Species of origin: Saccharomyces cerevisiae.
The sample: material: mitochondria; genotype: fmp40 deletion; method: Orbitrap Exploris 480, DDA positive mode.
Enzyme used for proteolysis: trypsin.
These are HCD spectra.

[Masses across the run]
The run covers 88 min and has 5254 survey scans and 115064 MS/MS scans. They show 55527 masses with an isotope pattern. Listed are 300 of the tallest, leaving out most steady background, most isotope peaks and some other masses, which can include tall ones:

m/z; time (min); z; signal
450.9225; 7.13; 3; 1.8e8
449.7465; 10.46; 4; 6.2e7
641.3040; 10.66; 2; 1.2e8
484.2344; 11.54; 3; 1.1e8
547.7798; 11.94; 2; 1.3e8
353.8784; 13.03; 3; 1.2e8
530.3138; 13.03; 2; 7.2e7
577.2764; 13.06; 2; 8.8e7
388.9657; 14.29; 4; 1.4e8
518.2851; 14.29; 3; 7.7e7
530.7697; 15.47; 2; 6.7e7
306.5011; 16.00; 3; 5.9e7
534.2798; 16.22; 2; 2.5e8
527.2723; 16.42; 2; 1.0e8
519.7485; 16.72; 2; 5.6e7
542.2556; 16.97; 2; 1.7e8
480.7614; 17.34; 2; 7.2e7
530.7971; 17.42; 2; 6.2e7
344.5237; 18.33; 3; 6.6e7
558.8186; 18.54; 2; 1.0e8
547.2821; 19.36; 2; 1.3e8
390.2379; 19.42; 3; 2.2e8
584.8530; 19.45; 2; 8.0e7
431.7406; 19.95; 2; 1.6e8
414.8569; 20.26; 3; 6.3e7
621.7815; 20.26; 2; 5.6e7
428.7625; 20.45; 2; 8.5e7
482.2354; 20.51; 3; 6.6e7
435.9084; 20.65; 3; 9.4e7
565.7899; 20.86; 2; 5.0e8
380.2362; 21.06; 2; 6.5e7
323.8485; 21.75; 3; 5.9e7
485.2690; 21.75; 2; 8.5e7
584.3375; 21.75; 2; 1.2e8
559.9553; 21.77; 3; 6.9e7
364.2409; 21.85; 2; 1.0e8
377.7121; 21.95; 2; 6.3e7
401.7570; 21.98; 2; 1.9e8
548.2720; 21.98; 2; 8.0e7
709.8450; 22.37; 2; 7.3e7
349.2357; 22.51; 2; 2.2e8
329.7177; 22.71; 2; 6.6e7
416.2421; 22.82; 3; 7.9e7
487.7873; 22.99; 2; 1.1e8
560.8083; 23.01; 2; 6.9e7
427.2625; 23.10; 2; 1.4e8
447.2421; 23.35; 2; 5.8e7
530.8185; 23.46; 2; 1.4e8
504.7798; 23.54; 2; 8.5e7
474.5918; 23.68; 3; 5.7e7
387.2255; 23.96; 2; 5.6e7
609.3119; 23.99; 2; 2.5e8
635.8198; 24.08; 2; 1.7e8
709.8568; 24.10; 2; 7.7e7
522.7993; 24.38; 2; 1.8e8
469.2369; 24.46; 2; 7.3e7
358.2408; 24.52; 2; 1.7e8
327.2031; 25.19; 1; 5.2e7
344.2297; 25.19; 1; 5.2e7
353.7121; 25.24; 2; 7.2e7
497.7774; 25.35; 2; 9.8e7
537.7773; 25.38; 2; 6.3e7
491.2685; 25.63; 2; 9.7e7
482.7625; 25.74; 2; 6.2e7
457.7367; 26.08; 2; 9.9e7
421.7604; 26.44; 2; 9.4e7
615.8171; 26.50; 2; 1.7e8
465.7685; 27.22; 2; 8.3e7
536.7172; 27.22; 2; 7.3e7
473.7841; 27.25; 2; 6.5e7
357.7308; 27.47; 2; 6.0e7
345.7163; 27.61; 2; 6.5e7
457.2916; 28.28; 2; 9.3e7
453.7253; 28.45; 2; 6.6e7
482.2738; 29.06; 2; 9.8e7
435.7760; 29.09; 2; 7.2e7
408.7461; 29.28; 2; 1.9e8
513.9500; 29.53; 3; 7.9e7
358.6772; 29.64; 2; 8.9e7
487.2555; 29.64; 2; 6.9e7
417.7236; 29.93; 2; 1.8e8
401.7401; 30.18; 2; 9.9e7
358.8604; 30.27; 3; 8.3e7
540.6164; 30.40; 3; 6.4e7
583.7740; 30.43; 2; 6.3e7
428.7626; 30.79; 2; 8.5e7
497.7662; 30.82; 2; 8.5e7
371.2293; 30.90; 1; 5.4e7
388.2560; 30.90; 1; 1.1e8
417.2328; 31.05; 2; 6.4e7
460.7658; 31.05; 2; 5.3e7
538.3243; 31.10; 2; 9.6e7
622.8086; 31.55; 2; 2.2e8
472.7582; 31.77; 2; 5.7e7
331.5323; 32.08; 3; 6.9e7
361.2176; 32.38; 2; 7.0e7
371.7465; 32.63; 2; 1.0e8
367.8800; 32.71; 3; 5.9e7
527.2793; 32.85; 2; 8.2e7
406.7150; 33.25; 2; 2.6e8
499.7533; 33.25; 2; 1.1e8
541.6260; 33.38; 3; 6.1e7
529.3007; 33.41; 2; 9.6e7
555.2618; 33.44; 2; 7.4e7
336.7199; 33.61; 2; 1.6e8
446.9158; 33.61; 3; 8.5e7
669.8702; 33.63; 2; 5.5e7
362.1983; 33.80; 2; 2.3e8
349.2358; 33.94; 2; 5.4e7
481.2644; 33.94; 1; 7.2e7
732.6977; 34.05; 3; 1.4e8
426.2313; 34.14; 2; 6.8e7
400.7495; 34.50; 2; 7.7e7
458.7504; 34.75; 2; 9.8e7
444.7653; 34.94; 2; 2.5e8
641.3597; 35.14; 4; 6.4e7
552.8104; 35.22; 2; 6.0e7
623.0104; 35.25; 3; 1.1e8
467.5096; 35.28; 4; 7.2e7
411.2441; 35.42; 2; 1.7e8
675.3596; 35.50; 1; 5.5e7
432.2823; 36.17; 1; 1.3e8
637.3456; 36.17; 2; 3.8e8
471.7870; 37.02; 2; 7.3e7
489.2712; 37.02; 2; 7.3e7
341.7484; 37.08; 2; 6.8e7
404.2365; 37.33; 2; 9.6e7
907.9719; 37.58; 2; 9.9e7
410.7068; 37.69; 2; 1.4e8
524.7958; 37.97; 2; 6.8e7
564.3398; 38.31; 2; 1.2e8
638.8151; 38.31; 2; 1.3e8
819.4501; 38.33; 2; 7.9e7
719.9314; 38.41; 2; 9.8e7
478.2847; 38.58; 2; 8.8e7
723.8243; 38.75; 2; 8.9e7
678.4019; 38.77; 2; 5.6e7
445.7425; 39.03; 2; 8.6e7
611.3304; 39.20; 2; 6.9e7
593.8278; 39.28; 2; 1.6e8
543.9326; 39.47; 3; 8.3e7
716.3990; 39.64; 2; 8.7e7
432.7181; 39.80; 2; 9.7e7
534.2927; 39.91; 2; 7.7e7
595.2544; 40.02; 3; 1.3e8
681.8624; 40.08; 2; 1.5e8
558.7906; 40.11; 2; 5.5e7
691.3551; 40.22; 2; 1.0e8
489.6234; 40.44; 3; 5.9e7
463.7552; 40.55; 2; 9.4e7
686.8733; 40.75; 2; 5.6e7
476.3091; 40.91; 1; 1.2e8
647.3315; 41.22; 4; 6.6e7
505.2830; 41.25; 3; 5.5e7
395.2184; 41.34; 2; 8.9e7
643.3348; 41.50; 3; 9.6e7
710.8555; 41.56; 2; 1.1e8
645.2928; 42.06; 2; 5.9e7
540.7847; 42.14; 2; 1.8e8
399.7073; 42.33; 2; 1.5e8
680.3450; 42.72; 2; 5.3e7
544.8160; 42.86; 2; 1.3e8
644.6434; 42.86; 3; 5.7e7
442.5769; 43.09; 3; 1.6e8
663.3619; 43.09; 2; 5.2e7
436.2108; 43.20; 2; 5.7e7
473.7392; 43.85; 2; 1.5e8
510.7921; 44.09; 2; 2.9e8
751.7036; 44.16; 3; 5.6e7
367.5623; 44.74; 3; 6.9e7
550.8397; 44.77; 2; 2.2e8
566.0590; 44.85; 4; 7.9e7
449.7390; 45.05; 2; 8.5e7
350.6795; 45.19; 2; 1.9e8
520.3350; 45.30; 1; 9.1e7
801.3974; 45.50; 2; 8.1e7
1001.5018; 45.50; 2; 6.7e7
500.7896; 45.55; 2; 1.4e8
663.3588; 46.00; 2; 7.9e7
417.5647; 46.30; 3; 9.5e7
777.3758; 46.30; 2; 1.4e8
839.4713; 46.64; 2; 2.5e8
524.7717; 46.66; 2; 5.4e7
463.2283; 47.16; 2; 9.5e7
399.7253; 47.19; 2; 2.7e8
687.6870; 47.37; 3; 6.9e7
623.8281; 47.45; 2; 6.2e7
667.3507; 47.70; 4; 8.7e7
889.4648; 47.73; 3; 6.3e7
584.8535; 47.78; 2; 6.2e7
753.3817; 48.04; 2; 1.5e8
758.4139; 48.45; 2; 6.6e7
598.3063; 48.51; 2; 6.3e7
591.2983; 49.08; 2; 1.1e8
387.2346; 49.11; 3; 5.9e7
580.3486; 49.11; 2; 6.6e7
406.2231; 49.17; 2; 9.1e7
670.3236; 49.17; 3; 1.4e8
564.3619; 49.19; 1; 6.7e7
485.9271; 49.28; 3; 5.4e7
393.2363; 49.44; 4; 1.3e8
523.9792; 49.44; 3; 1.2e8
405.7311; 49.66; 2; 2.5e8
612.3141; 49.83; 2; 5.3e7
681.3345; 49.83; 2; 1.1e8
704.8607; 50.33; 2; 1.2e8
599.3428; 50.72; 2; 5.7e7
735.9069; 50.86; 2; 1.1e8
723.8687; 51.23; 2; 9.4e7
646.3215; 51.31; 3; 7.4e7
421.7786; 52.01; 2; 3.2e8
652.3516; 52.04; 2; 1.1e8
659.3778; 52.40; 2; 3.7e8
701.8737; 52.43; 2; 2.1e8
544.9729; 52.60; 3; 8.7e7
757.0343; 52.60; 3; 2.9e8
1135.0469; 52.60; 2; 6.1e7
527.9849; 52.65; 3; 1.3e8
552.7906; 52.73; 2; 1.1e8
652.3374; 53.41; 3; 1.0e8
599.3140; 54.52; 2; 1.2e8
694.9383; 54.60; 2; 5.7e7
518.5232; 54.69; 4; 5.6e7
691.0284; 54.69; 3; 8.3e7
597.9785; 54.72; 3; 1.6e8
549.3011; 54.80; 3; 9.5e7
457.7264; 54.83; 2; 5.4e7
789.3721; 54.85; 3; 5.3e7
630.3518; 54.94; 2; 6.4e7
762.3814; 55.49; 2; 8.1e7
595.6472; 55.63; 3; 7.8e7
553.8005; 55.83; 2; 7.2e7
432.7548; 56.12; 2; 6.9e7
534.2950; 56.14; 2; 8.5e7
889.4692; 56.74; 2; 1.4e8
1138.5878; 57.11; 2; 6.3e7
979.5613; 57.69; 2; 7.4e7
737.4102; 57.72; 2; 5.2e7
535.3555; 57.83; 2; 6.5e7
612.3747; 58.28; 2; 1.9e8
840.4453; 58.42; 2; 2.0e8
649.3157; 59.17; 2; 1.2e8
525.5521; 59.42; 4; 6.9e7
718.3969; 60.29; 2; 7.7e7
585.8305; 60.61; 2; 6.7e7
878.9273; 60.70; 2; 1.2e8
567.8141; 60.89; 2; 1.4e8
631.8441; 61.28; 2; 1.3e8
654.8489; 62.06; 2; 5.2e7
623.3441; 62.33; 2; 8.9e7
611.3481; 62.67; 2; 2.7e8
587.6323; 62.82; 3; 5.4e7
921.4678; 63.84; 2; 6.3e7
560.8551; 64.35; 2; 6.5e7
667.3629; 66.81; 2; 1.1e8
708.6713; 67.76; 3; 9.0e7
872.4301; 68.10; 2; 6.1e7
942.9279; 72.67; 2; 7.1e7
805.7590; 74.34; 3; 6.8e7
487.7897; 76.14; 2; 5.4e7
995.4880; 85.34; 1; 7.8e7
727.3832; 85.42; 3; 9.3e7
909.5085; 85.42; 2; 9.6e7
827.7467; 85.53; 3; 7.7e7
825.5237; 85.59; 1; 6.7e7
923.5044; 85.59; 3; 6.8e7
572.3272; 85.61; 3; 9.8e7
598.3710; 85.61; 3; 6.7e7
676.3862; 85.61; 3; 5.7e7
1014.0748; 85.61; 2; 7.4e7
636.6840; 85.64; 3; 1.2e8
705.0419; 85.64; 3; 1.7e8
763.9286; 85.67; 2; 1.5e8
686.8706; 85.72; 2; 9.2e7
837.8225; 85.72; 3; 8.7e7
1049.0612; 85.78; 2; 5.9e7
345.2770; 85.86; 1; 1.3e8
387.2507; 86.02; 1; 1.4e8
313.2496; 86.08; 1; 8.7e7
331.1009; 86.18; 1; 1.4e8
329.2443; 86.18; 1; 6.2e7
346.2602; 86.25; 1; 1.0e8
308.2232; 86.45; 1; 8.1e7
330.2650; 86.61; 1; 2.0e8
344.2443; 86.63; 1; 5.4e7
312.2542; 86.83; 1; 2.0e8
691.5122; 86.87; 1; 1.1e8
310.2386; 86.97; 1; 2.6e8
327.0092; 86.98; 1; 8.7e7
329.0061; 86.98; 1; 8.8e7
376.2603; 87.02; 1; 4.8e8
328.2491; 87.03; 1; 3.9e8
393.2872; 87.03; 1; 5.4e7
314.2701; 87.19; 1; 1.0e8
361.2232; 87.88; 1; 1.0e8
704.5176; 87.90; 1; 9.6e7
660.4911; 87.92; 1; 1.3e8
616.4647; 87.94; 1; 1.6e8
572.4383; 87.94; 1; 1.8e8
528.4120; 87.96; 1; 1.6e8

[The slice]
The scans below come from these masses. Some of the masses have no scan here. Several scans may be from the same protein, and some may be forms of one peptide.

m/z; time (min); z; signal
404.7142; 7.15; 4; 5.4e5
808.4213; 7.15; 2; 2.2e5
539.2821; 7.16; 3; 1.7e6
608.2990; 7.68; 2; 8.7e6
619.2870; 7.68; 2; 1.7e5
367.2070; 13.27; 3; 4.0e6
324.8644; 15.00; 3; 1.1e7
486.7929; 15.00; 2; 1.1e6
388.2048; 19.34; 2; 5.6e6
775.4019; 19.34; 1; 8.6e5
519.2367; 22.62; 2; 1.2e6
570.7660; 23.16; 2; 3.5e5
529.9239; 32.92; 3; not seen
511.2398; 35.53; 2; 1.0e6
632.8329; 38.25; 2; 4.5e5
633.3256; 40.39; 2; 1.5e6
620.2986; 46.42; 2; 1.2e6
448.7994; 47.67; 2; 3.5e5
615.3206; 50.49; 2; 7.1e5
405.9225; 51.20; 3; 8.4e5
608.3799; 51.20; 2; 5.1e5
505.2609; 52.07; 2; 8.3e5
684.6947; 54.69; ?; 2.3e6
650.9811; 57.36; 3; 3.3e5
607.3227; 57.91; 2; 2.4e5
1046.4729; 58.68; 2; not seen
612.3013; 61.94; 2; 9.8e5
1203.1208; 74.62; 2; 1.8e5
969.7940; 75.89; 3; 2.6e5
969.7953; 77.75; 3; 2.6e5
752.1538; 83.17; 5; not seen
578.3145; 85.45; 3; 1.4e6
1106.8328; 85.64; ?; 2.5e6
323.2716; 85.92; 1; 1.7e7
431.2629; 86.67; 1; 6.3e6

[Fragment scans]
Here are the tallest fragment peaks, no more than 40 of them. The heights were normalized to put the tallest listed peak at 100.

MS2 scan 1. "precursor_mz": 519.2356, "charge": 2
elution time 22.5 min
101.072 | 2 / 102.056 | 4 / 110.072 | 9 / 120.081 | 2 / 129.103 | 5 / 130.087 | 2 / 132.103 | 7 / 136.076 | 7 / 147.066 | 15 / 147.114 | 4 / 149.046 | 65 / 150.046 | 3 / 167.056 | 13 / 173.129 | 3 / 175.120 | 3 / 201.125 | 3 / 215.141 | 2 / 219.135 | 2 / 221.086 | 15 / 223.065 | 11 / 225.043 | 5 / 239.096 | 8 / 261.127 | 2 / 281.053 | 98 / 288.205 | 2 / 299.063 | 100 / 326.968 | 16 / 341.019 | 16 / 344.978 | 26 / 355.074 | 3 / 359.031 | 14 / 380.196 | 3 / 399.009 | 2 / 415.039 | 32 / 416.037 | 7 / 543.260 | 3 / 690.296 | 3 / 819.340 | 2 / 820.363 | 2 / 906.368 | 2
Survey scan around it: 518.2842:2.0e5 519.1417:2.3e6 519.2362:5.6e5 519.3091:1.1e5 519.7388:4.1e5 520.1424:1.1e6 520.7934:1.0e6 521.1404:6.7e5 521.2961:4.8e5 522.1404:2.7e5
Top hit: IEHYM(+15.99)ESI
Estimated confidence: 0.90
Protein: MIOREX complex component 12 (MRX12, P47084)
Peak labels: 102.056 is immonium E, 110.072 is immonium H, 132.103 is y(1), 136.076 is immonium Y, 201.125 is y(2)-H2O, 215.141 is a(2), 219.135 is y(2), 380.196 is b(3), 543.260 is b(4), 690.296 is b(5), 819.340 is b(6), 906.368 is b(7)

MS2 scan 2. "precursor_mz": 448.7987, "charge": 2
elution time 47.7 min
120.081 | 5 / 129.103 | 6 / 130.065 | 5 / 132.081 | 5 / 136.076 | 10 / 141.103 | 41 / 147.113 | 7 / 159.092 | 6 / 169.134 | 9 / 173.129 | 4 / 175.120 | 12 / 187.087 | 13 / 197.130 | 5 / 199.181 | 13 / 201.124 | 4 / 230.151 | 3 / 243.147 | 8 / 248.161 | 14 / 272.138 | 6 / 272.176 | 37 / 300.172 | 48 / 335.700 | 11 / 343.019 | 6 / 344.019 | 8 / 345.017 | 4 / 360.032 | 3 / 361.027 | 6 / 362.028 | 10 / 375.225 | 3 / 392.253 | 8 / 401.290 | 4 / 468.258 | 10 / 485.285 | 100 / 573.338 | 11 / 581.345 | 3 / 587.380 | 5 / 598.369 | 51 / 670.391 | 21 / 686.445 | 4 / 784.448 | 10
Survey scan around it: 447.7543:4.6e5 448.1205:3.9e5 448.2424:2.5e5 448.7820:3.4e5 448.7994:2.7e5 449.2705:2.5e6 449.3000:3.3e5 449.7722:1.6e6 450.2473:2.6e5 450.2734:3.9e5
Top hit: IPVVLLDK
Estimated confidence: 0.90
Protein: Fumarate reductase 2 (OSM1, P21375)
Peak labels: 129.103 is y(1)-H2O, 147.113 is y(1), 375.225 is y(3), 392.253 is y(7) 2+, 587.380 is y(5), 686.445 is y(6)

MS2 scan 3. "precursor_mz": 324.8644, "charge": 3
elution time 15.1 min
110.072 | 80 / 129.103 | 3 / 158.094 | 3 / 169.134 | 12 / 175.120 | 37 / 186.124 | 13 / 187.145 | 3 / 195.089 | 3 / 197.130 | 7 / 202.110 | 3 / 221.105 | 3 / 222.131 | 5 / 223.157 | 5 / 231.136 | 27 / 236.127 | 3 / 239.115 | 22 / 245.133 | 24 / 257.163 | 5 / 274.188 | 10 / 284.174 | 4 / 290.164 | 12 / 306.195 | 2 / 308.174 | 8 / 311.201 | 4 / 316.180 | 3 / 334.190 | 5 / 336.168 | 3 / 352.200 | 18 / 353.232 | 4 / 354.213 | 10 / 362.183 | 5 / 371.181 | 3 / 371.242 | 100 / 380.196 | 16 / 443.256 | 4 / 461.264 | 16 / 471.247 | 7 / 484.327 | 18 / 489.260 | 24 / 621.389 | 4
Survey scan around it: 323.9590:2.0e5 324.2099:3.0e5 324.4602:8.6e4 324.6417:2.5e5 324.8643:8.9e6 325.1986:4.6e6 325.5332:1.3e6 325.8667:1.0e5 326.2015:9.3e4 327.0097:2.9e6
Top hit: HTLHLPVR
Estimated confidence: 0.99
Protein: Small ribosomal subunit protein uS13m (SWS2, P53937)
Peak labels: 110.072 is immonium H, 158.094 is y(1)-NH3, 169.134 is int PV-CO, 175.120 is y(1), 186.124 is y(3) 2+, 197.130 is int PV, 221.105 is b(2)-H2O, 236.127 is b(4)-H2O 2+, 239.115 is b(2), 245.133 is b(4) 2+, 257.163 is y(2)-NH3, 274.188 is y(2), 311.201 is y(5) 2+, 334.190 is b(3)-H2O, 352.200 is b(3), 353.232 is y(3)-H2O, 354.213 is y(3)-NH3, 371.242 is y(3), 461.264 is a(4), 471.247 is b(4)-H2O, 484.327 is y(4), 489.260 is b(4), 621.389 is y(5)

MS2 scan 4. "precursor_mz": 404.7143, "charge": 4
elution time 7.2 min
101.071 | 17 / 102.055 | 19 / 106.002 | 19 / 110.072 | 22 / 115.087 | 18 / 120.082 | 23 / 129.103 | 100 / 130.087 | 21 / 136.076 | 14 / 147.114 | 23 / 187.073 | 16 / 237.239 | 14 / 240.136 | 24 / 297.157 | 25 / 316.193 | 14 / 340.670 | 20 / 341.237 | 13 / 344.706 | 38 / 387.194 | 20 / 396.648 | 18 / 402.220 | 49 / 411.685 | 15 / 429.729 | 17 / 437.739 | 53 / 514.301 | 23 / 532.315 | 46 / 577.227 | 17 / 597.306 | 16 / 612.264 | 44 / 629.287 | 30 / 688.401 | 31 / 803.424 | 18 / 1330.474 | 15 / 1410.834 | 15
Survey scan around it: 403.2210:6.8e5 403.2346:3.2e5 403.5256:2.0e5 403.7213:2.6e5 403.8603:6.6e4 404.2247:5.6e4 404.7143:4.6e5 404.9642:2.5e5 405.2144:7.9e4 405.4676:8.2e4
Top hit: KEEQNIADGVEQKK
Estimated confidence: 0.99
Protein: Protein ZEO1 (ZEO1, Q08245)
Peak labels: 101.071 is immonium Q, 102.055 is immonium E, 129.103 is y(1)-H2O, 130.087 is y(1)-NH3, 147.114 is y(1), 187.073 is int AD, 240.136 is b(2)-H2O, 316.193 is y(5) 2+, 344.706 is y(6) 2+, 387.194 is b(3), 402.220 is y(7) 2+, 437.739 is y(8) 2+, 514.301 is y(4)-H2O, 532.315 is y(4), 612.264 is b(5)-NH3, 629.287 is b(5), 688.401 is y(6), 803.424 is y(7)

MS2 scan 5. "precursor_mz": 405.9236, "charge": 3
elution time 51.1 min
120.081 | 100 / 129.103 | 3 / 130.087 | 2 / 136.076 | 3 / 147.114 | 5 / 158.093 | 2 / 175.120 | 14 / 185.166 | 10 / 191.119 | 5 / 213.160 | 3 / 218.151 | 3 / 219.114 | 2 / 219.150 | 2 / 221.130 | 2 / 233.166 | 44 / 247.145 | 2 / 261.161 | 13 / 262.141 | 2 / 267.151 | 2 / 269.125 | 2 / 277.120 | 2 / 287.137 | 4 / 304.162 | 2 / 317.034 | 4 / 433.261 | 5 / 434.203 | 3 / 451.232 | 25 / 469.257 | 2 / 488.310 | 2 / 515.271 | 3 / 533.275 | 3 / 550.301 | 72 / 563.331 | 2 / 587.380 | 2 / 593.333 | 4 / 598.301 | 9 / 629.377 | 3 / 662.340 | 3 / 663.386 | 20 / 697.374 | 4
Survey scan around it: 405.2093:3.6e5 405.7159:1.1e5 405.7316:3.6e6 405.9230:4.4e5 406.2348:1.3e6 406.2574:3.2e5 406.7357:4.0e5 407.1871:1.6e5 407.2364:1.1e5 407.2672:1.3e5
Top hit: YRIPVVLLDK
Estimated confidence: 0.90
Protein: Fumarate reductase 2 (OSM1, P21375)
Peak labels: 129.103 is y(1)-H2O, 130.087 is y(1)-NH3, 136.076 is immonium Y, 147.114 is y(1), 262.141 is y(2), 433.261 is b(3), 488.310 is y(4), 587.380 is y(5), 629.377 is b(5)

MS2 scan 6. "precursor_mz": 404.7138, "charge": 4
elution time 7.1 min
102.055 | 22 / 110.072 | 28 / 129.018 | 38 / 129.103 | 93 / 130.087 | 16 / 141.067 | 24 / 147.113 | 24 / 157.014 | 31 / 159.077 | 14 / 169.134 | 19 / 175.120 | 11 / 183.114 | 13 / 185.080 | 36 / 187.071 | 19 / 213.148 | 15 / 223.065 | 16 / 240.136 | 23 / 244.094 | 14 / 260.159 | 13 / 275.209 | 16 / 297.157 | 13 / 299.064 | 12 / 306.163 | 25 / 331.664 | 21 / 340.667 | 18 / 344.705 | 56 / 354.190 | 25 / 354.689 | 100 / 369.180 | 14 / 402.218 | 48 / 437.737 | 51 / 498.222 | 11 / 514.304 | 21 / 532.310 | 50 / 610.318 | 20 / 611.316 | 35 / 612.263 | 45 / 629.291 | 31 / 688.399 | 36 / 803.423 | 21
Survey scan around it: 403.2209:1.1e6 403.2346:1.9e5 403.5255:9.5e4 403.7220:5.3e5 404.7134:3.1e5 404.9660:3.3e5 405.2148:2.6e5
The same precursor as scan 4 and at about the same time. Shared peaks include scan 4's b(5), y(1), y(4), y(6), y(6) 2+, y(7), y(7) 2+ and y(8) 2+.
Top hit: KEEQNIADGVEQKK
Estimated confidence: 0.99
Protein: Protein ZEO1 (ZEO1, Q08245)
Peak labels: 102.055 is immonium E, 129.103 is y(1)-H2O, 130.087 is y(1)-NH3, 147.113 is y(1), 159.077 is int AD-CO, 187.071 is int AD, 240.136 is b(2)-H2O, 244.094 is int ADG, 275.209 is y(2), 344.705 is y(6) 2+, 369.180 is b(3)-H2O, 402.218 is y(7) 2+, 437.737 is y(8) 2+, 498.222 is b(4)-NH3, 514.304 is y(4)-H2O, 532.310 is y(4), 612.263 is b(5)-NH3, 629.291 is b(5), 688.399 is y(6), 803.423 is y(7)

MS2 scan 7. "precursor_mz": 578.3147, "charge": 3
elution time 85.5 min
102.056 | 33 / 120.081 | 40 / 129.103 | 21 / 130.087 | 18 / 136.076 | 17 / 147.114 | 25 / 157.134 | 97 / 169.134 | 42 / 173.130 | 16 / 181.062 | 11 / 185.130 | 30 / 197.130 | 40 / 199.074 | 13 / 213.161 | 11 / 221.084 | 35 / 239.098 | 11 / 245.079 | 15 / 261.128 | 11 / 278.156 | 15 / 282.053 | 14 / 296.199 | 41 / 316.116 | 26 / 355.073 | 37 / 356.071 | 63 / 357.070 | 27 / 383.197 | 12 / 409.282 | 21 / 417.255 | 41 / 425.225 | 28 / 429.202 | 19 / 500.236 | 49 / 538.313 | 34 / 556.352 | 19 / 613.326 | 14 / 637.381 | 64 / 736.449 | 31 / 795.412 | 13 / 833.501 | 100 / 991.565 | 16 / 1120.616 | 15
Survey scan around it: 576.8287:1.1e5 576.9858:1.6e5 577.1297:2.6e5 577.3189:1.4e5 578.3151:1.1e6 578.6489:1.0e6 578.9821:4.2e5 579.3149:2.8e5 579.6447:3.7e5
Top hit: AIEDAIESAPVVLFMK
Estimated confidence: 0.99
Protein: Monothiol glutaredoxin-5, mitochondrial (GRX5, Q02784)
Peak labels: 102.056 is immonium E, 120.081 is immonium F, 129.103 is y(1)-H2O, 130.087 is y(1)-NH3, 147.114 is y(1), 157.134 is a(2), 169.134 is int PV-CO, 185.130 is b(2), 197.130 is int PV, 213.161 is int VL, 245.079 is int ED, 261.128 is y(2)-NH3, 278.156 is y(2), 296.199 is int PVV, 316.116 is int EDA, 409.282 is int PVVL, 417.255 is y(7) 2+, 425.225 is y(3), 429.202 is b(4), 500.236 is b(5), 538.313 is y(4), 556.352 is int PVVLF, 613.326 is b(6), 637.381 is y(5), 736.449 is y(6), 833.501 is y(7), 991.565 is y(9), 1120.616 is y(10)

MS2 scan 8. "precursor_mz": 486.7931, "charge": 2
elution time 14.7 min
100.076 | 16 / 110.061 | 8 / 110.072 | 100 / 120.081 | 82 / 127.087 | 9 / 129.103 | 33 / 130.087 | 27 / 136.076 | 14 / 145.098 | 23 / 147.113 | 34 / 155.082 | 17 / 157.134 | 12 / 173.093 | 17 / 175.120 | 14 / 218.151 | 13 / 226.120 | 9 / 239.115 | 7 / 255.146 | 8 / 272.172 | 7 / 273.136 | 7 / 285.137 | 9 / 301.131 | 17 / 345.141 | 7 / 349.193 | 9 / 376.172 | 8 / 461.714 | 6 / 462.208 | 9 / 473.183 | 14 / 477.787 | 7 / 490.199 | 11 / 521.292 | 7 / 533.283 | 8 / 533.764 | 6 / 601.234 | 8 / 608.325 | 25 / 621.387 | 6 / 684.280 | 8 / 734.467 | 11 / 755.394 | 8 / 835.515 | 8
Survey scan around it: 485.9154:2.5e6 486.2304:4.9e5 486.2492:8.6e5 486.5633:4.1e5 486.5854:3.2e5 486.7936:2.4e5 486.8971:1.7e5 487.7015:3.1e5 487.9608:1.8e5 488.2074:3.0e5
The same neutral mass as scan 3, at another charge and at about the same time. Shared peaks include scan 3's b(2), y(1) and y(5).
Top hit: HTLHLPVR
Estimated confidence: 0.95
Protein: Small ribosomal subunit protein uS13m (SWS2, P53937)
Peak labels: 110.072 is immonium H, 175.120 is y(1), 239.115 is b(2), 477.787 is prec-H2O 2+, 621.387 is y(5), 734.467 is y(6), 835.515 is y(7)

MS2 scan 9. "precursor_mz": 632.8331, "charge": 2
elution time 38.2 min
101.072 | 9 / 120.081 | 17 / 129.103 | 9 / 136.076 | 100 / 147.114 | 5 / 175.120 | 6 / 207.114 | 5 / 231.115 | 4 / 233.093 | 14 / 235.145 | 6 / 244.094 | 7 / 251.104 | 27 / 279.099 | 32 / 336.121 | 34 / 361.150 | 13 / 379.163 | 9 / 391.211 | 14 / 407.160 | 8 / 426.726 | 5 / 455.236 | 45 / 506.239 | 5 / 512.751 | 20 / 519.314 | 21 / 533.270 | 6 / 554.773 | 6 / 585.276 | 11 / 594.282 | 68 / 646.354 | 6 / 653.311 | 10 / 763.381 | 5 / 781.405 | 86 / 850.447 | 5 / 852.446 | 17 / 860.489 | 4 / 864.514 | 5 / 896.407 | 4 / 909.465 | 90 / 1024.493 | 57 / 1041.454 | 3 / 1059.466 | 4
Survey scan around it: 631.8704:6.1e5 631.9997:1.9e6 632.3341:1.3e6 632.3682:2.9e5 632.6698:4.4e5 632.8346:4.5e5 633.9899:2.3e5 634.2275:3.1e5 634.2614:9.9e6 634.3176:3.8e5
Top hit: EFQTILSQNGK
Estimated confidence: 0.90
Protein: Malonyl CoA-acyl carrier protein transacylase, mitochondrial (MCT1, Q12283)
Peak labels: 101.072 is immonium Q, 120.081 is immonium F, 129.103 is y(1)-H2O, 147.114 is y(1), 533.270 is y(5), 646.354 is y(6), 860.489 is y(8)

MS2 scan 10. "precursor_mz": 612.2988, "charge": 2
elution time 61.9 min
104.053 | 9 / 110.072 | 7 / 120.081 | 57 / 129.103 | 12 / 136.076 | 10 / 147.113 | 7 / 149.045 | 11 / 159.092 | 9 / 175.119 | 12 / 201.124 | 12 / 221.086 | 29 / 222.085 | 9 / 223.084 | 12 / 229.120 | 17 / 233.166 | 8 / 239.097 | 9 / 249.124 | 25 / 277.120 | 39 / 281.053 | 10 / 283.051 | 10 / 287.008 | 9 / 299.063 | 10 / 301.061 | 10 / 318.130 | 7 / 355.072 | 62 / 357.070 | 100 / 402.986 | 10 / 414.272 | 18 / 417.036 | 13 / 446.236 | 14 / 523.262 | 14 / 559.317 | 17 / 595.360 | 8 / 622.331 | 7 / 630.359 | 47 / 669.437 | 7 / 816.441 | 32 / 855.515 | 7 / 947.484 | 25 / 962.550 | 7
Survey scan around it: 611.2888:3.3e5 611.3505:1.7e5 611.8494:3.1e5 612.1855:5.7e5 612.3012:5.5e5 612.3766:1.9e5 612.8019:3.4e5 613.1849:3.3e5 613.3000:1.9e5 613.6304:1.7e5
Top hit: FEMWALSSPR
Estimated confidence: 0.99
Protein: Malonyl CoA-acyl carrier protein transacylase, mitochondrial (MCT1, Q12283)
Peak labels: 104.053 is immonium M, 120.081 is immonium F, 159.092 is immonium W, 175.119 is y(1), 249.124 is a(2), 277.120 is b(2), 446.236 is y(4), 559.317 is y(5), 630.359 is y(6), 816.441 is y(7), 947.484 is y(8)

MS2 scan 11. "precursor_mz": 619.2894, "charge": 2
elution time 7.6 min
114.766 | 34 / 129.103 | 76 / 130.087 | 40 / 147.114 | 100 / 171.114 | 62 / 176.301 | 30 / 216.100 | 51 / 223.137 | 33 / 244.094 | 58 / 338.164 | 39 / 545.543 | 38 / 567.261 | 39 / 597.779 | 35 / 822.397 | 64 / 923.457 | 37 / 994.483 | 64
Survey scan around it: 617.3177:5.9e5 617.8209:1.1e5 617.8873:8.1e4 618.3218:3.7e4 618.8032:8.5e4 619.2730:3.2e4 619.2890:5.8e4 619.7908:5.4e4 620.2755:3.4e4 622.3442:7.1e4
Top hit: NEATPEAEQVK plus a sodium ion in place of a proton (+21.982 Da), site not determined
Estimated confidence: 0.40
Not ruled out: something unlisted, probability 0.60
Protein: Protein ZEO1 (ZEO1, Q08245), if the peptide is right
Peak labels: 129.103 is y(1)-H2O, 130.087 is y(1)-NH3, 147.114 is y(1), 216.100 is a(2), 244.094 is b(2), 822.397 is y(7), 923.457 is y(8), 994.483 is y(9)

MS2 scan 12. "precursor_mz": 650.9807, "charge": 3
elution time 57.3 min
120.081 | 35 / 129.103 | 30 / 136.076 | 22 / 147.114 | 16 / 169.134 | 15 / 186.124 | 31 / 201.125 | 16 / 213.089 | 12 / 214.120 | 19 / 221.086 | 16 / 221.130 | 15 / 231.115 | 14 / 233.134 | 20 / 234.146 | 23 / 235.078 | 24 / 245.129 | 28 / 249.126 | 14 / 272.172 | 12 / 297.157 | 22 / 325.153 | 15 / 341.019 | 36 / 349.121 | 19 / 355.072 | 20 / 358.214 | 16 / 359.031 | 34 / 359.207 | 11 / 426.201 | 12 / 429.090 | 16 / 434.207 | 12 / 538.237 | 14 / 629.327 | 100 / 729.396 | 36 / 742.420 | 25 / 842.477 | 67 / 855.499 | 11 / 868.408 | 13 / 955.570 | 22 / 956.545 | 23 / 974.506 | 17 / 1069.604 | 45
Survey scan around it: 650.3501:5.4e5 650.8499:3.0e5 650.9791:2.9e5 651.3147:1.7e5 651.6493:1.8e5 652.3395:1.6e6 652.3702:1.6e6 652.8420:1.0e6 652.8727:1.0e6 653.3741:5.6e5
Top hit: M(+15.99)LQYAEAFIKEDFDSK
Estimated confidence: 0.60
Not ruled out: something unlisted, probability 0.40
Protein: MIOREX complex component 12 (MRX12, P47084), if the peptide is right
Peak labels: 120.081 is immonium F, 129.103 is y(1)-H2O, 136.076 is immonium Y, 147.114 is y(1), 233.134 is a(2), 234.146 is y(2), 426.201 is y(7)-NH3 2+, 868.408 is y(7)

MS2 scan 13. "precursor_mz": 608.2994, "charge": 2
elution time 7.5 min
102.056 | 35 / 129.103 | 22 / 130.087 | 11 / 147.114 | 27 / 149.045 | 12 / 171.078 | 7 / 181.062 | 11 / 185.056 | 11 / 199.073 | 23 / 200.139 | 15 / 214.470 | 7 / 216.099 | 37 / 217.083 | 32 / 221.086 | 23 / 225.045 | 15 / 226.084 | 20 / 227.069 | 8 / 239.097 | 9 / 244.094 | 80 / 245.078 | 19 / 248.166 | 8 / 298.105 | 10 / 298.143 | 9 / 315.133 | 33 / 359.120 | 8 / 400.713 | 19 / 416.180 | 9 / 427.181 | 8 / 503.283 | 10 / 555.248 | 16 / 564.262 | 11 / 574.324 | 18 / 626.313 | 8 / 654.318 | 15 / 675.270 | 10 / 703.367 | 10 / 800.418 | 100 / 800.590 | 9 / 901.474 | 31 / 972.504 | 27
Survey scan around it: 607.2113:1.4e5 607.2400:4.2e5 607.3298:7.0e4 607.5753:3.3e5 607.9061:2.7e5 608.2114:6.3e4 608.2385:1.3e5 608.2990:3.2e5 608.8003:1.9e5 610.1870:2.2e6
Top hit: NEATPEAEQVK
Estimated confidence: 0.99
Protein: Protein ZEO1 (ZEO1, Q08245)
Peak labels: 102.056 is immonium E, 129.103 is y(1)-H2O, 130.087 is y(1)-NH3, 147.114 is y(1), 216.099 is a(2), 226.084 is b(2)-H2O, 227.069 is b(2)-NH3, 244.094 is b(2), 298.105 is b(3)-NH3, 298.143 is int PEA, 315.133 is b(3), 400.713 is y(7) 2+, 416.180 is b(4), 503.283 is y(4), 555.248 is int PEAEQ, 574.324 is y(5), 654.318 is int PEAEQV, 703.367 is y(6), 800.418 is y(7), 901.474 is y(8), 972.504 is y(9)

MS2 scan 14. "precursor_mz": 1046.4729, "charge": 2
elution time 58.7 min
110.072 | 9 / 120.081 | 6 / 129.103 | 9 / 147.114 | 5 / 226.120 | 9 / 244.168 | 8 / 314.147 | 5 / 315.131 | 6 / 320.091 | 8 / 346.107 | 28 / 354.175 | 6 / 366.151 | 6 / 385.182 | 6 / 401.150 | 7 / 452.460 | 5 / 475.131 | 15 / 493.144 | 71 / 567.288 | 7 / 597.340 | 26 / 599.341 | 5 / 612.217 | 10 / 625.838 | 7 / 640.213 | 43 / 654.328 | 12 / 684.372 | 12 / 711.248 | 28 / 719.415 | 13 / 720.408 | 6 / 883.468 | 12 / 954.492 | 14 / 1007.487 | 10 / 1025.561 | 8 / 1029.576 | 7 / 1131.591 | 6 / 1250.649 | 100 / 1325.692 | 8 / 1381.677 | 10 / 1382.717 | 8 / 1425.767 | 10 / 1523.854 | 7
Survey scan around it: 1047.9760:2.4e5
Top hit: (+42.01)-MDGM(+15.99)FAMPGAAAGAASPQQPK
Estimated confidence: 0.98
Protein: Mitochondrial import receptor subunit TOM6 (TOM6, P33448)
Peak labels: 120.081 is immonium F, 129.103 is y(1)-H2O, 147.114 is y(1), 226.120 is int PQ, 244.168 is y(2), 320.091 is int DGM(+15.99), 346.107 is b(3), 366.151 is int M(+15.99)FA, 475.131 is b(4)-H2O, 493.144 is b(4), 597.340 is y(5), 612.217 is a(5), 625.838 is y(14) 2+, 640.213 is b(5), 684.372 is y(6), 711.248 is b(6), 883.468 is y(9), 954.492 is y(10), 1250.649 is y(14), 1381.677 is y(15)

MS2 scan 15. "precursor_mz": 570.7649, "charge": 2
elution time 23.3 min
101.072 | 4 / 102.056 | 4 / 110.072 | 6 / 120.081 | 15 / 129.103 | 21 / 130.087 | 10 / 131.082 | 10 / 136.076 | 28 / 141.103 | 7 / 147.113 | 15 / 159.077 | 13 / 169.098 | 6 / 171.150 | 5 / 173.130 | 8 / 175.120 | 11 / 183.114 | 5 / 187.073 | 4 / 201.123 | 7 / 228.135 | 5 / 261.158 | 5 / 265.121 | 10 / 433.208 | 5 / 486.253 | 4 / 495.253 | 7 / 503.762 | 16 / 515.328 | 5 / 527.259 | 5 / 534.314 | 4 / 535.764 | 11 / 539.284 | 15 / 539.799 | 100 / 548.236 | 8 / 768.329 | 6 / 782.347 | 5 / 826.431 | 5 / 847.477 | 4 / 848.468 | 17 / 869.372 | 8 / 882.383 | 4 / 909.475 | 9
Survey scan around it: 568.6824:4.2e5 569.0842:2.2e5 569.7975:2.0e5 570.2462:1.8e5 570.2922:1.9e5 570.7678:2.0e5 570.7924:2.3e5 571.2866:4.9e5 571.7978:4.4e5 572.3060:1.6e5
Top hit: SALSSFN(+0.98)GDNK
Estimated confidence: 0.98
Protein: tRNA modification GTPase MSS1, mitochondrial (MSS1, P32559)
Peak labels: 120.081 is immonium F, 129.103 is y(1)-H2O, 130.087 is y(1)-NH3, 131.082 is a(2), 147.113 is y(1), 159.077 is b(2), 261.158 is y(2), 433.208 is y(4), 548.236 is y(5), 782.347 is y(7), 869.372 is y(8)

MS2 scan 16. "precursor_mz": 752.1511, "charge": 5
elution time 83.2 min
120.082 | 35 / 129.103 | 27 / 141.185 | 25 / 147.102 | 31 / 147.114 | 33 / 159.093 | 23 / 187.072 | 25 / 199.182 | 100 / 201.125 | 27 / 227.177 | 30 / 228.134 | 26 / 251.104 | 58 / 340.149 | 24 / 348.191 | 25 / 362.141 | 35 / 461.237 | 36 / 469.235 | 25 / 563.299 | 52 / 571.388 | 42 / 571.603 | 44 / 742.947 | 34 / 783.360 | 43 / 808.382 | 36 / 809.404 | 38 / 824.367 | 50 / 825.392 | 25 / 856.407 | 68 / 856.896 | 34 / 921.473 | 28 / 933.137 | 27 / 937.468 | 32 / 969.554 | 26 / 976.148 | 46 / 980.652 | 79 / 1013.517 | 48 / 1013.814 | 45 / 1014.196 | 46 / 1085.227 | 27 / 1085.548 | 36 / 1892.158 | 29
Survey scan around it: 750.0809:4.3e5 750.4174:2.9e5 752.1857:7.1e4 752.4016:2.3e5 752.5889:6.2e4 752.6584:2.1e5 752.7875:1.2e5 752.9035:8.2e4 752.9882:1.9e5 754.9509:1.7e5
Top hit: no peptide assigned

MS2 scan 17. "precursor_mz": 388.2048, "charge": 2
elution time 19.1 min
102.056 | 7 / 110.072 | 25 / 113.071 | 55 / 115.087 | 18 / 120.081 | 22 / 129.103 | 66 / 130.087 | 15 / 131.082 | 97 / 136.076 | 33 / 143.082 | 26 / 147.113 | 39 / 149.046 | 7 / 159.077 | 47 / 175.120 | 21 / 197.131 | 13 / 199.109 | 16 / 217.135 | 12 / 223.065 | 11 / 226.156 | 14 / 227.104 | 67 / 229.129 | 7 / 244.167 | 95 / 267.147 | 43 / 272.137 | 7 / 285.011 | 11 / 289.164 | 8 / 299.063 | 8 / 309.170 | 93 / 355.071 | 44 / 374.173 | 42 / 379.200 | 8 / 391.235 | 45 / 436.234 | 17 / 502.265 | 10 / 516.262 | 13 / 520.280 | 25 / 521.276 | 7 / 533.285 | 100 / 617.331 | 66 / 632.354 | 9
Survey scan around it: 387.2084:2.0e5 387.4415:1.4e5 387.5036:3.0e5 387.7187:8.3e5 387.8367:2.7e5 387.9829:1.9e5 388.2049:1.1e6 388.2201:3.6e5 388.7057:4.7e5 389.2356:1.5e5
Top hit: GTPEFPK
Estimated confidence: 0.99
Protein: Monothiol glutaredoxin-5, mitochondrial (GRX5, Q02784)
Peak labels: 102.056 is immonium E, 120.081 is immonium F, 129.103 is y(1)-H2O, 130.087 is y(1)-NH3, 131.082 is a(2), 147.113 is y(1), 159.077 is b(2), 199.109 is int TP, 226.156 is y(2)-H2O, 227.104 is int PE, 244.167 is y(2), 309.170 is y(5) 2+, 374.173 is int PEF, 379.200 is prec-H2O 2+, 391.235 is y(3), 502.265 is y(4)-H2O, 520.280 is y(4), 617.331 is y(5)

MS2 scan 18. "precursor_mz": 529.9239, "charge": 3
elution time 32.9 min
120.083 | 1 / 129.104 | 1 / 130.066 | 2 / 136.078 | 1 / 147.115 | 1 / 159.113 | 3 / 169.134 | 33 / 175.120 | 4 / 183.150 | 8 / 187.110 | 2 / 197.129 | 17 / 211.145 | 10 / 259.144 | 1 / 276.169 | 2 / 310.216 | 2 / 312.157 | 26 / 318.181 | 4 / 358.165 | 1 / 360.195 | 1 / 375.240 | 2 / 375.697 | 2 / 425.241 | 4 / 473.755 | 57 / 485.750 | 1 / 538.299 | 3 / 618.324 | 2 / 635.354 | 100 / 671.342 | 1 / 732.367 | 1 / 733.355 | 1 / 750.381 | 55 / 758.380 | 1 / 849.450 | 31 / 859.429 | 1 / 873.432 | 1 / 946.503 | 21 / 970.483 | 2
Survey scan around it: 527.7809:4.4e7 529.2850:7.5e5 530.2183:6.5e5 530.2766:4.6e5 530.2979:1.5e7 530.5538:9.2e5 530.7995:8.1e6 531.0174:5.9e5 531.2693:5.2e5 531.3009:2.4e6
Top hit: no confident match
Seems to contain ions of: IPVDPYVTR [z=2] - 175.120 is y(1), 211.145 is b(2), 276.169 is y(2), 425.241 is b(4), 538.299 is y(4), 635.354 is y(5), 750.381 is y(6), 849.450 is y(7), 946.503 is y(8)

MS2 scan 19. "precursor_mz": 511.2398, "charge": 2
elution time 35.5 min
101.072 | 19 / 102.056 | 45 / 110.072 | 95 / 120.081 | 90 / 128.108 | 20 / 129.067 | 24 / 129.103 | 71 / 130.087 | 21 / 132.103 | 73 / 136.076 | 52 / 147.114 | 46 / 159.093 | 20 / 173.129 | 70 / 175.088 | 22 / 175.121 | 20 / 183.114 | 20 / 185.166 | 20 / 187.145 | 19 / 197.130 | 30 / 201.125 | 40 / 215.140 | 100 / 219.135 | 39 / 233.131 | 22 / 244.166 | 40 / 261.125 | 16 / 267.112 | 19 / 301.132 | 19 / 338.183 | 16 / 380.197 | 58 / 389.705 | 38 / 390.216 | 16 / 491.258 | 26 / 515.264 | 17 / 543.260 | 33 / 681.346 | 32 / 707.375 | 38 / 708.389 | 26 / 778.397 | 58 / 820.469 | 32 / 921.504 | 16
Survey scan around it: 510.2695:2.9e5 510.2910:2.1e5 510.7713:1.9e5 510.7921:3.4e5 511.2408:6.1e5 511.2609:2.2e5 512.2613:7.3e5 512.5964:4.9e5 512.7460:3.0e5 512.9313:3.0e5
Compared with scan 1, this peptide measures about 15.99 Da lighter. Shared peaks include scan 1's b(3), b(4), y(1) and y(2).
Top hit: IEHYMESI
Estimated confidence: 0.98
Protein: MIOREX complex component 12 (MRX12, P47084)
Peak labels: 102.056 is immonium E, 110.072 is immonium H, 132.103 is y(1), 136.076 is immonium Y, 201.125 is y(2)-H2O, 215.140 is a(2), 219.135 is y(2), 380.197 is b(3), 515.264 is a(4), 543.260 is b(4)

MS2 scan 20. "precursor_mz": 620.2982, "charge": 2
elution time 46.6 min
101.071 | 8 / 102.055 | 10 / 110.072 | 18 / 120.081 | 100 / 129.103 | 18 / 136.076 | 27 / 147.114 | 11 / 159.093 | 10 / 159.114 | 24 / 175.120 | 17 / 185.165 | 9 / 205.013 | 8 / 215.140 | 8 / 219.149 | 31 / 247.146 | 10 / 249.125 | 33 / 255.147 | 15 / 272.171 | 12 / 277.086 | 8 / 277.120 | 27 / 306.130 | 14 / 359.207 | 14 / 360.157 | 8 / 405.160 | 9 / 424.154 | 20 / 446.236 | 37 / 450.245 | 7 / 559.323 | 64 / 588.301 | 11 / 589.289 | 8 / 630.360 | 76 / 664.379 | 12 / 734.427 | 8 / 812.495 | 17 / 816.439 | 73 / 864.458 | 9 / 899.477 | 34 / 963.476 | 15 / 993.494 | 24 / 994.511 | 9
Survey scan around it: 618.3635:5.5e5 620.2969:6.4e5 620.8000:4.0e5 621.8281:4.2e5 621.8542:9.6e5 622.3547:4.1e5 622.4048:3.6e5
Against scan 10, this peptide measures about 16.00 Da heavier. Shared peaks include that scan's b(2), y(1), y(4), y(5), y(6) and y(7). Moved by the same mass: that scan's y(8) to 963.476.
Top hit: FEM(+15.99)WALSSPR
Estimated confidence: 0.99
Protein: Malonyl CoA-acyl carrier protein transacylase, mitochondrial (MCT1, Q12283)
Peak labels: 102.055 is immonium E, 120.081 is immonium F, 159.093 is immonium W, 175.120 is y(1), 249.125 is a(2), 255.147 is y(2)-NH3, 272.171 is y(2), 277.086 is int EM(+15.99), 277.120 is b(2), 359.207 is y(3), 360.157 is b(3)-CH4SO, 405.160 is int M(+15.99)WA, 424.154 is b(3), 446.236 is y(4), 559.323 is y(5), 588.301 is prec-CH4SO 2+, 630.360 is y(6), 816.439 is y(7), 899.477 is y(8)-CH4SO, 963.476 is y(8)

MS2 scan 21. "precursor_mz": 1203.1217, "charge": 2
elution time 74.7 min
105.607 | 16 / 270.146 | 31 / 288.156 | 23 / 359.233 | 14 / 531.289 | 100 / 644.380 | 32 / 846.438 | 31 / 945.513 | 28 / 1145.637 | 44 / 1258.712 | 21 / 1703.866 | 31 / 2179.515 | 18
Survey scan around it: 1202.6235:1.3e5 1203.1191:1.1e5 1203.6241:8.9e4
Top hit: SSLVNSLTNDDISIVSDIPGTTR picked at isotope +1
Estimated confidence: 0.90
Protein: tRNA modification GTPase MSS1, mitochondrial (MSS1, P32559)
Peak labels: 270.146 is b(3)-H2O, 288.156 is b(3), 531.289 is y(5), 644.380 is y(6), 846.438 is y(8), 945.513 is y(9), 1145.637 is y(11), 1258.712 is y(12), 1703.866 is y(16)

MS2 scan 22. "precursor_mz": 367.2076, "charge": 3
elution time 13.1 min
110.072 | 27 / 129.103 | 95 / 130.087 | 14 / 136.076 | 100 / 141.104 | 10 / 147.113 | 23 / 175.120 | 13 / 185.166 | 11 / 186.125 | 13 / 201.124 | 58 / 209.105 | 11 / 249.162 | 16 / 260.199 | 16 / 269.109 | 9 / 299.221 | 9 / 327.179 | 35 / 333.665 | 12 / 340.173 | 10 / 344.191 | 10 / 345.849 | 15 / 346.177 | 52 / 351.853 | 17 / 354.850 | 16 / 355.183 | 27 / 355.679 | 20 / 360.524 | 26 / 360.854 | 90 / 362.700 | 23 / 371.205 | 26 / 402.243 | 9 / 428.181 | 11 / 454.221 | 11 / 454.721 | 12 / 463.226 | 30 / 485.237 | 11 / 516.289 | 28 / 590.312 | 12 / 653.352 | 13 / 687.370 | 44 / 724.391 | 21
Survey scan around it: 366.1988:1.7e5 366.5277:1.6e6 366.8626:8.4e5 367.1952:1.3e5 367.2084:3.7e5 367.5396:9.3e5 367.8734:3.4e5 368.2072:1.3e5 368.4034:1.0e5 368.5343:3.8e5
Top hit: YLVAHNINR
Estimated confidence: 0.98
Protein: Malonyl CoA-acyl carrier protein transacylase, mitochondrial (MCT1, Q12283)
Peak labels: 110.072 is immonium H, 136.076 is immonium Y, 175.120 is y(1), 249.162 is a(2), 327.179 is y(5) 2+, 362.700 is y(6) 2+, 402.243 is y(3), 516.289 is y(4), 653.352 is y(5), 724.391 is y(6)

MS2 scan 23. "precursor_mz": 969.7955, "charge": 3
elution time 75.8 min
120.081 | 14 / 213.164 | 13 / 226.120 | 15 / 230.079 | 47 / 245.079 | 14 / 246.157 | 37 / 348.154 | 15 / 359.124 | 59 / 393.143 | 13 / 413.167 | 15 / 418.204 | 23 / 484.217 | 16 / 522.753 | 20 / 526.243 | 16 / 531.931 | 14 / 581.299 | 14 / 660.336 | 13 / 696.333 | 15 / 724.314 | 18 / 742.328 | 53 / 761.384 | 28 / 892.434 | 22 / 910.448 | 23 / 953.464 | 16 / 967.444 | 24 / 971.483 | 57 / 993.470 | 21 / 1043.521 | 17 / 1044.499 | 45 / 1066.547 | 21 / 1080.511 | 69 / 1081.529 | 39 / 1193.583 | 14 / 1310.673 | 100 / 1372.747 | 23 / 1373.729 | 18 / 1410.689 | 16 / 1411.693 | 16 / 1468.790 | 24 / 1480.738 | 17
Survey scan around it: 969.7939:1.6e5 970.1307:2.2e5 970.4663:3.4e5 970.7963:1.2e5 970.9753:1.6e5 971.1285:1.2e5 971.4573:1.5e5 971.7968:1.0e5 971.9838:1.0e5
Top hit: M(+15.99)HQLSEPQIM(+15.99)SIASELSTMTIEGDAR
Estimated confidence: 0.90
Protein: Small ribosomal subunit protein uS13m (SWS2, P53937)
Peak labels: 246.157 is y(2), 413.167 is b(3), 418.204 is y(4), 484.217 is b(8) 2+, 526.243 is b(4), 660.336 is y(6), 696.333 is y(13)-H2O 2+, 724.314 is b(6)-H2O, 742.328 is b(6), 761.384 is y(7), 892.434 is y(8), 967.444 is b(8), 993.470 is y(9), 1080.511 is b(9), 1193.583 is y(11)

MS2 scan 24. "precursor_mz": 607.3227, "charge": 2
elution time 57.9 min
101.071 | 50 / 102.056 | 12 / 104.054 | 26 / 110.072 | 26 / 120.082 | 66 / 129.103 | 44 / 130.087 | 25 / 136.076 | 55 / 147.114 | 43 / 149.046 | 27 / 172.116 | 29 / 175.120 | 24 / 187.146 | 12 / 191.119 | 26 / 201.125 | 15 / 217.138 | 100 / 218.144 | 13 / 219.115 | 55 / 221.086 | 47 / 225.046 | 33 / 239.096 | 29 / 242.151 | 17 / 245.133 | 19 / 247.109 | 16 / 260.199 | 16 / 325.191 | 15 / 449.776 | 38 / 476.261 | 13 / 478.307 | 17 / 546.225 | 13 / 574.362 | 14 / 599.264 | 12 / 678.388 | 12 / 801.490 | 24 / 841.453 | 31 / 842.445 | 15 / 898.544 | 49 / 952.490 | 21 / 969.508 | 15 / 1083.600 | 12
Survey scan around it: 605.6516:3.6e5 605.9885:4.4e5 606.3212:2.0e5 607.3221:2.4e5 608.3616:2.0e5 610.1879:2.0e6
Top hit: MLQYAEAFIK
Estimated confidence: 0.99
Protein: MIOREX complex component 12 (MRX12, P47084)
Peak labels: 101.071 is immonium Q, 102.056 is immonium E, 104.054 is immonium M, 120.082 is immonium F, 129.103 is y(1)-H2O, 130.087 is y(1)-NH3, 136.076 is immonium Y, 147.114 is y(1), 217.138 is a(2), 245.133 is b(2), 260.199 is y(2), 478.307 is y(4), 678.388 is y(6), 841.453 is y(7), 952.490 is y(8)-NH3, 969.508 is y(8)

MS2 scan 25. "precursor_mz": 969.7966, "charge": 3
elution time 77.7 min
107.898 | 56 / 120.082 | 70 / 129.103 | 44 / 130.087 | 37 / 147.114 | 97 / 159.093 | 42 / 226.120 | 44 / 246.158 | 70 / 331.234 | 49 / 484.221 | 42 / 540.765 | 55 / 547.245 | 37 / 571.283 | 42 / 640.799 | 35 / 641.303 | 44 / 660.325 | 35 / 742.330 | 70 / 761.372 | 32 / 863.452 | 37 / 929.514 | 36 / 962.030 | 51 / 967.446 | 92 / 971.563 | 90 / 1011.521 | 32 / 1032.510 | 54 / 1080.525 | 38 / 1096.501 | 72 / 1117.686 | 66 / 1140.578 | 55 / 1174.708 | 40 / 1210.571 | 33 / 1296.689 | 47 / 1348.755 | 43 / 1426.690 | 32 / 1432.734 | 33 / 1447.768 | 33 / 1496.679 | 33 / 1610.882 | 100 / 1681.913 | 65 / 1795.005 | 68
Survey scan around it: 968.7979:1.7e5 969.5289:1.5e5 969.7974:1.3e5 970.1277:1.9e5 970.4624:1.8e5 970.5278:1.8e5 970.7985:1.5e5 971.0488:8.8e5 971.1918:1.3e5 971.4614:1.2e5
The same precursor as scan 23, but 2 min later. A modification may sit on another residue here, which would move the fragments between the two sites. Shared peaks include scan 23's b(6), b(8), b(8) 2+, b(9), y(2), y(6) and y(7).
Top hit: M(+15.99)HQLSEPQIMSIASELSTM(+15.99)TIEGDAR
Estimated confidence: 0.90
Protein: Small ribosomal subunit protein uS13m (SWS2, P53937)
Peak labels: 246.158 is y(2), 484.221 is b(8) 2+, 540.765 is b(9) 2+, 547.245 is y(5), 640.799 is b(11)-H2O 2+, 641.303 is b(11)-H2O 2+ isotope, 660.325 is y(6), 742.330 is b(6), 761.372 is y(7), 967.446 is b(8), 1080.525 is b(9), 1096.501 is y(10), 1496.679 is y(14)

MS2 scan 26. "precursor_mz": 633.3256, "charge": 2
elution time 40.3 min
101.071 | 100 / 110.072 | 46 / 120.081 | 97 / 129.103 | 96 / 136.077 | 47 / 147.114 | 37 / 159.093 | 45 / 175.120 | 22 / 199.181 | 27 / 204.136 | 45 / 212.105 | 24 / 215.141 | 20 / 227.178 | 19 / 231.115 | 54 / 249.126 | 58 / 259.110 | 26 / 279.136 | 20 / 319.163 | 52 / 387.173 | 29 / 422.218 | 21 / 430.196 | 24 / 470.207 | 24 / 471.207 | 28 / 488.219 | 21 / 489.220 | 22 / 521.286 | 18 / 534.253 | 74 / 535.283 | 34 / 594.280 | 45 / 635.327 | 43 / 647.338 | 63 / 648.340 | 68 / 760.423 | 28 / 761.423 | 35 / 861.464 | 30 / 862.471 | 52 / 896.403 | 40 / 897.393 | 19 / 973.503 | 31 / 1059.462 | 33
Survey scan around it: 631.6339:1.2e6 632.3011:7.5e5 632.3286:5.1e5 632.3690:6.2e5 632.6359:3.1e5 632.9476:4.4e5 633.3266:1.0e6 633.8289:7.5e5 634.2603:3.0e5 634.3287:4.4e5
Compared with scan 9, the neutral mass is about 0.99 Da heavier. The peaks in common include scan 9's y(1). Shifted by that mass: scan 9's y(5) to 534.253, y(6) to 647.338, y(8) to 861.464.
Top hit: EFQTILSQN(+0.98)GK
Estimated confidence: 0.99
Protein: Malonyl CoA-acyl carrier protein transacylase, mitochondrial (MCT1, Q12283)
Peak labels: 101.071 is immonium Q, 120.081 is immonium F, 129.103 is y(1)-H2O, 147.114 is y(1), 204.136 is y(2), 249.126 is a(2), 259.110 is b(2)-H2O, 319.163 is y(3), 387.173 is b(3)-H2O, 430.196 is y(4)-NH3, 488.219 is b(4)-H2O, 534.253 is y(5), 647.338 is y(6), 760.423 is y(7), 861.464 is y(8)

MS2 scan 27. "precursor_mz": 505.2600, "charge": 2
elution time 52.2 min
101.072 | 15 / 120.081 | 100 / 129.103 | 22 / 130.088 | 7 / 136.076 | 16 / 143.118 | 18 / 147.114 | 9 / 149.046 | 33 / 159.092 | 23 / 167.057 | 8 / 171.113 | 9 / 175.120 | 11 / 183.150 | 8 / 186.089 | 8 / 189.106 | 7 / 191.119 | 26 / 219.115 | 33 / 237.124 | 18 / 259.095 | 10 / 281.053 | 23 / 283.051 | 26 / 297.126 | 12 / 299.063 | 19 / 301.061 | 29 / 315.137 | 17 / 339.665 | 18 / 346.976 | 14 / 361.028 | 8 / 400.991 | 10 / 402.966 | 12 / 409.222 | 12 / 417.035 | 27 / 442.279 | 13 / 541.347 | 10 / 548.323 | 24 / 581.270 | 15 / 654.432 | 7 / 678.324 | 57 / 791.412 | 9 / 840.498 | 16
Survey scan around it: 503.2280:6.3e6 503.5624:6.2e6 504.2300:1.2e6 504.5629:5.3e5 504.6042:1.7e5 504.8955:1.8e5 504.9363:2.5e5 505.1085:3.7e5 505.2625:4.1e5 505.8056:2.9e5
Top hit: FALPGDFSR
Estimated confidence: 0.99
Protein: tRNA modification GTPase MSS1, mitochondrial (MSS1, P32559)
Peak labels: 120.081 is immonium F, 175.120 is y(1), 191.119 is a(2), 219.115 is b(2), 339.665 is y(6) 2+, 409.222 is y(3), 581.270 is y(5), 678.324 is y(6), 791.412 is y(7)

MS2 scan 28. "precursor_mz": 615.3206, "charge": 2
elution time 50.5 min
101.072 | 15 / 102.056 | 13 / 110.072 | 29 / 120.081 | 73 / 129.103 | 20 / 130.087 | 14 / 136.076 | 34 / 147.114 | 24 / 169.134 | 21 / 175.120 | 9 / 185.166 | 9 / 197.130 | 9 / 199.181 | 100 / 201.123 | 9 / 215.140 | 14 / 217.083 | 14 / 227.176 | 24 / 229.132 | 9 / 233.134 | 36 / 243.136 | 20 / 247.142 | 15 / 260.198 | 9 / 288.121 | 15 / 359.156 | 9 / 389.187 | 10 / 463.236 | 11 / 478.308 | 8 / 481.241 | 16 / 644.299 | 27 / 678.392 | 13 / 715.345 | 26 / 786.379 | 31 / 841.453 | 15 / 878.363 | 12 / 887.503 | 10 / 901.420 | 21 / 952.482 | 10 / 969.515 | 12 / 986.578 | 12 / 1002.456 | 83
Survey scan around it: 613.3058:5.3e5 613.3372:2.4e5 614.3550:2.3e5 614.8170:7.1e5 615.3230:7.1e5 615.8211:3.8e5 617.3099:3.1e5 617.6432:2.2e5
Compared with scan 24, the neutral mass is about 16.00 Da heavier. Shared peaks include scan 24's y(1), y(2), y(4), y(6), y(7) and y(8).
Top hit: M(+15.99)LQYAEAFIK
Estimated confidence: 0.99
Protein: MIOREX complex component 12 (MRX12, P47084)
Peak labels: 101.072 is immonium Q, 102.056 is immonium E, 120.081 is immonium F, 129.103 is y(1)-H2O, 130.087 is y(1)-NH3, 136.076 is immonium Y, 147.114 is y(1), 197.130 is b(2)-CH4SO, 233.134 is a(2), 260.198 is y(2), 389.187 is b(3), 478.308 is y(4), 678.392 is y(6), 841.453 is y(7), 952.482 is y(8)-NH3, 969.515 is y(8)

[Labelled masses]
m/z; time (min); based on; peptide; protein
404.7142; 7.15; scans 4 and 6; KEEQNIADGVEQKK; ZEO1
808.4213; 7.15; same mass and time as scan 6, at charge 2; KEEQNIADGVEQKK; ZEO1
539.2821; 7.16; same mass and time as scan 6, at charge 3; KEEQNIADGVEQKK; ZEO1
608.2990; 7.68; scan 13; NEATPEAEQVK; ZEO1
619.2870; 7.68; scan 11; NEATPEAEQVK with a sodium ion in place of a proton (+21.982 Da); the site is not settled (only a guess); ZEO1, if the peptide is right
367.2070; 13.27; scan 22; YLVAHNINR; MCT1
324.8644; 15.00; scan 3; HTLHLPVR; SWS2
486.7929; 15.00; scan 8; HTLHLPVR; SWS2
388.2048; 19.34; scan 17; GTPEFPK; GRX5
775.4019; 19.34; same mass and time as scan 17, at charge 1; GTPEFPK; GRX5
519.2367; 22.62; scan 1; IEHYM(+15.99)ESI; MRX12
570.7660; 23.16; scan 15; SALSSFN(+0.98)GDNK; MSS1
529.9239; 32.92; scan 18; not assigned; -
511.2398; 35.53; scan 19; IEHYMESI; MRX12
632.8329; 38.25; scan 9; EFQTILSQNGK; MCT1
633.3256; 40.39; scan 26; EFQTILSQN(+0.98)GK; MCT1
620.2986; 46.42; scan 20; FEM(+15.99)WALSSPR; MCT1
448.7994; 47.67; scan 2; IPVVLLDK; OSM1
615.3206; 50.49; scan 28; M(+15.99)LQYAEAFIK; MRX12
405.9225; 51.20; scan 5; YRIPVVLLDK; OSM1
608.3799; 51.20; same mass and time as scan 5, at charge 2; YRIPVVLLDK; OSM1
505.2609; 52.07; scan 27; FALPGDFSR; MSS1
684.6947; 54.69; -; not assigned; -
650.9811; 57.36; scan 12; M(+15.99)LQYAEAFIKEDFDSK (uncertain); MRX12, if the peptide is right
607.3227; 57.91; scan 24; MLQYAEAFIK; MRX12
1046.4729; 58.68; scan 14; (+42.01)-MDGM(+15.99)FAMPGAAAGAASPQQPK; TOM6
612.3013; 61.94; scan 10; FEMWALSSPR; MCT1
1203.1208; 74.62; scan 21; SSLVNSLTNDDISIVSDIPGTTR picked at isotope +1; MSS1
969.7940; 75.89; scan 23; M(+15.99)HQLSEPQIM(+15.99)SIASELSTMTIEGDAR; SWS2
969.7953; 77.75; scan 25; M(+15.99)HQLSEPQIMSIASELSTM(+15.99)TIEGDAR; SWS2
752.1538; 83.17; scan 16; not assigned; -
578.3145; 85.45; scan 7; AIEDAIESAPVVLFMK; GRX5
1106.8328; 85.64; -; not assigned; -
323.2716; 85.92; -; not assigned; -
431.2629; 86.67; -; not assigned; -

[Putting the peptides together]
- Scans 1, 19, 24 and 28: 2 peptides of MIOREX complex component 12 (MRX12, P47084). These scans cover residues 386-395 and 512-519 of its 519 residues. Scan 12 may belong here too.
- Scans 2 and 5: 2 peptides of Fumarate reductase 2 (OSM1, P21375). These scans cover residues 57-66 of its 501 residues.
- Scans 3, 8, 23 and 25: 2 peptides of Small ribosomal subunit protein uS13m (SWS2, P53937). These scans cover residues 47-72 and 93-100 of its 143 residues.
- Scans 4, 6 and 13: 2 peptides of Protein ZEO1 (ZEO1, Q08245). These scans cover residues 46-70 of its 113 residues. Scan 11 may belong here too.
- Scans 7 and 17: 2 peptides of Monothiol glutaredoxin-5, mitochondrial (GRX5, Q02784). These scans cover residues 37-59 of its 150 residues.
- Scans 9, 10, 20, 22 and 26: 3 peptides of Malonyl CoA-acyl carrier protein transacylase, mitochondrial (MCT1, Q12283). These scans cover residues 28-38, 141-149 and 153-162 of its 360 residues.
- Scans 15, 21 and 27: 3 peptides of tRNA modification GTPase MSS1, mitochondrial (MSS1, P32559). These scans cover residues 158-166, 196-206 and 288-310 of its 526 residues.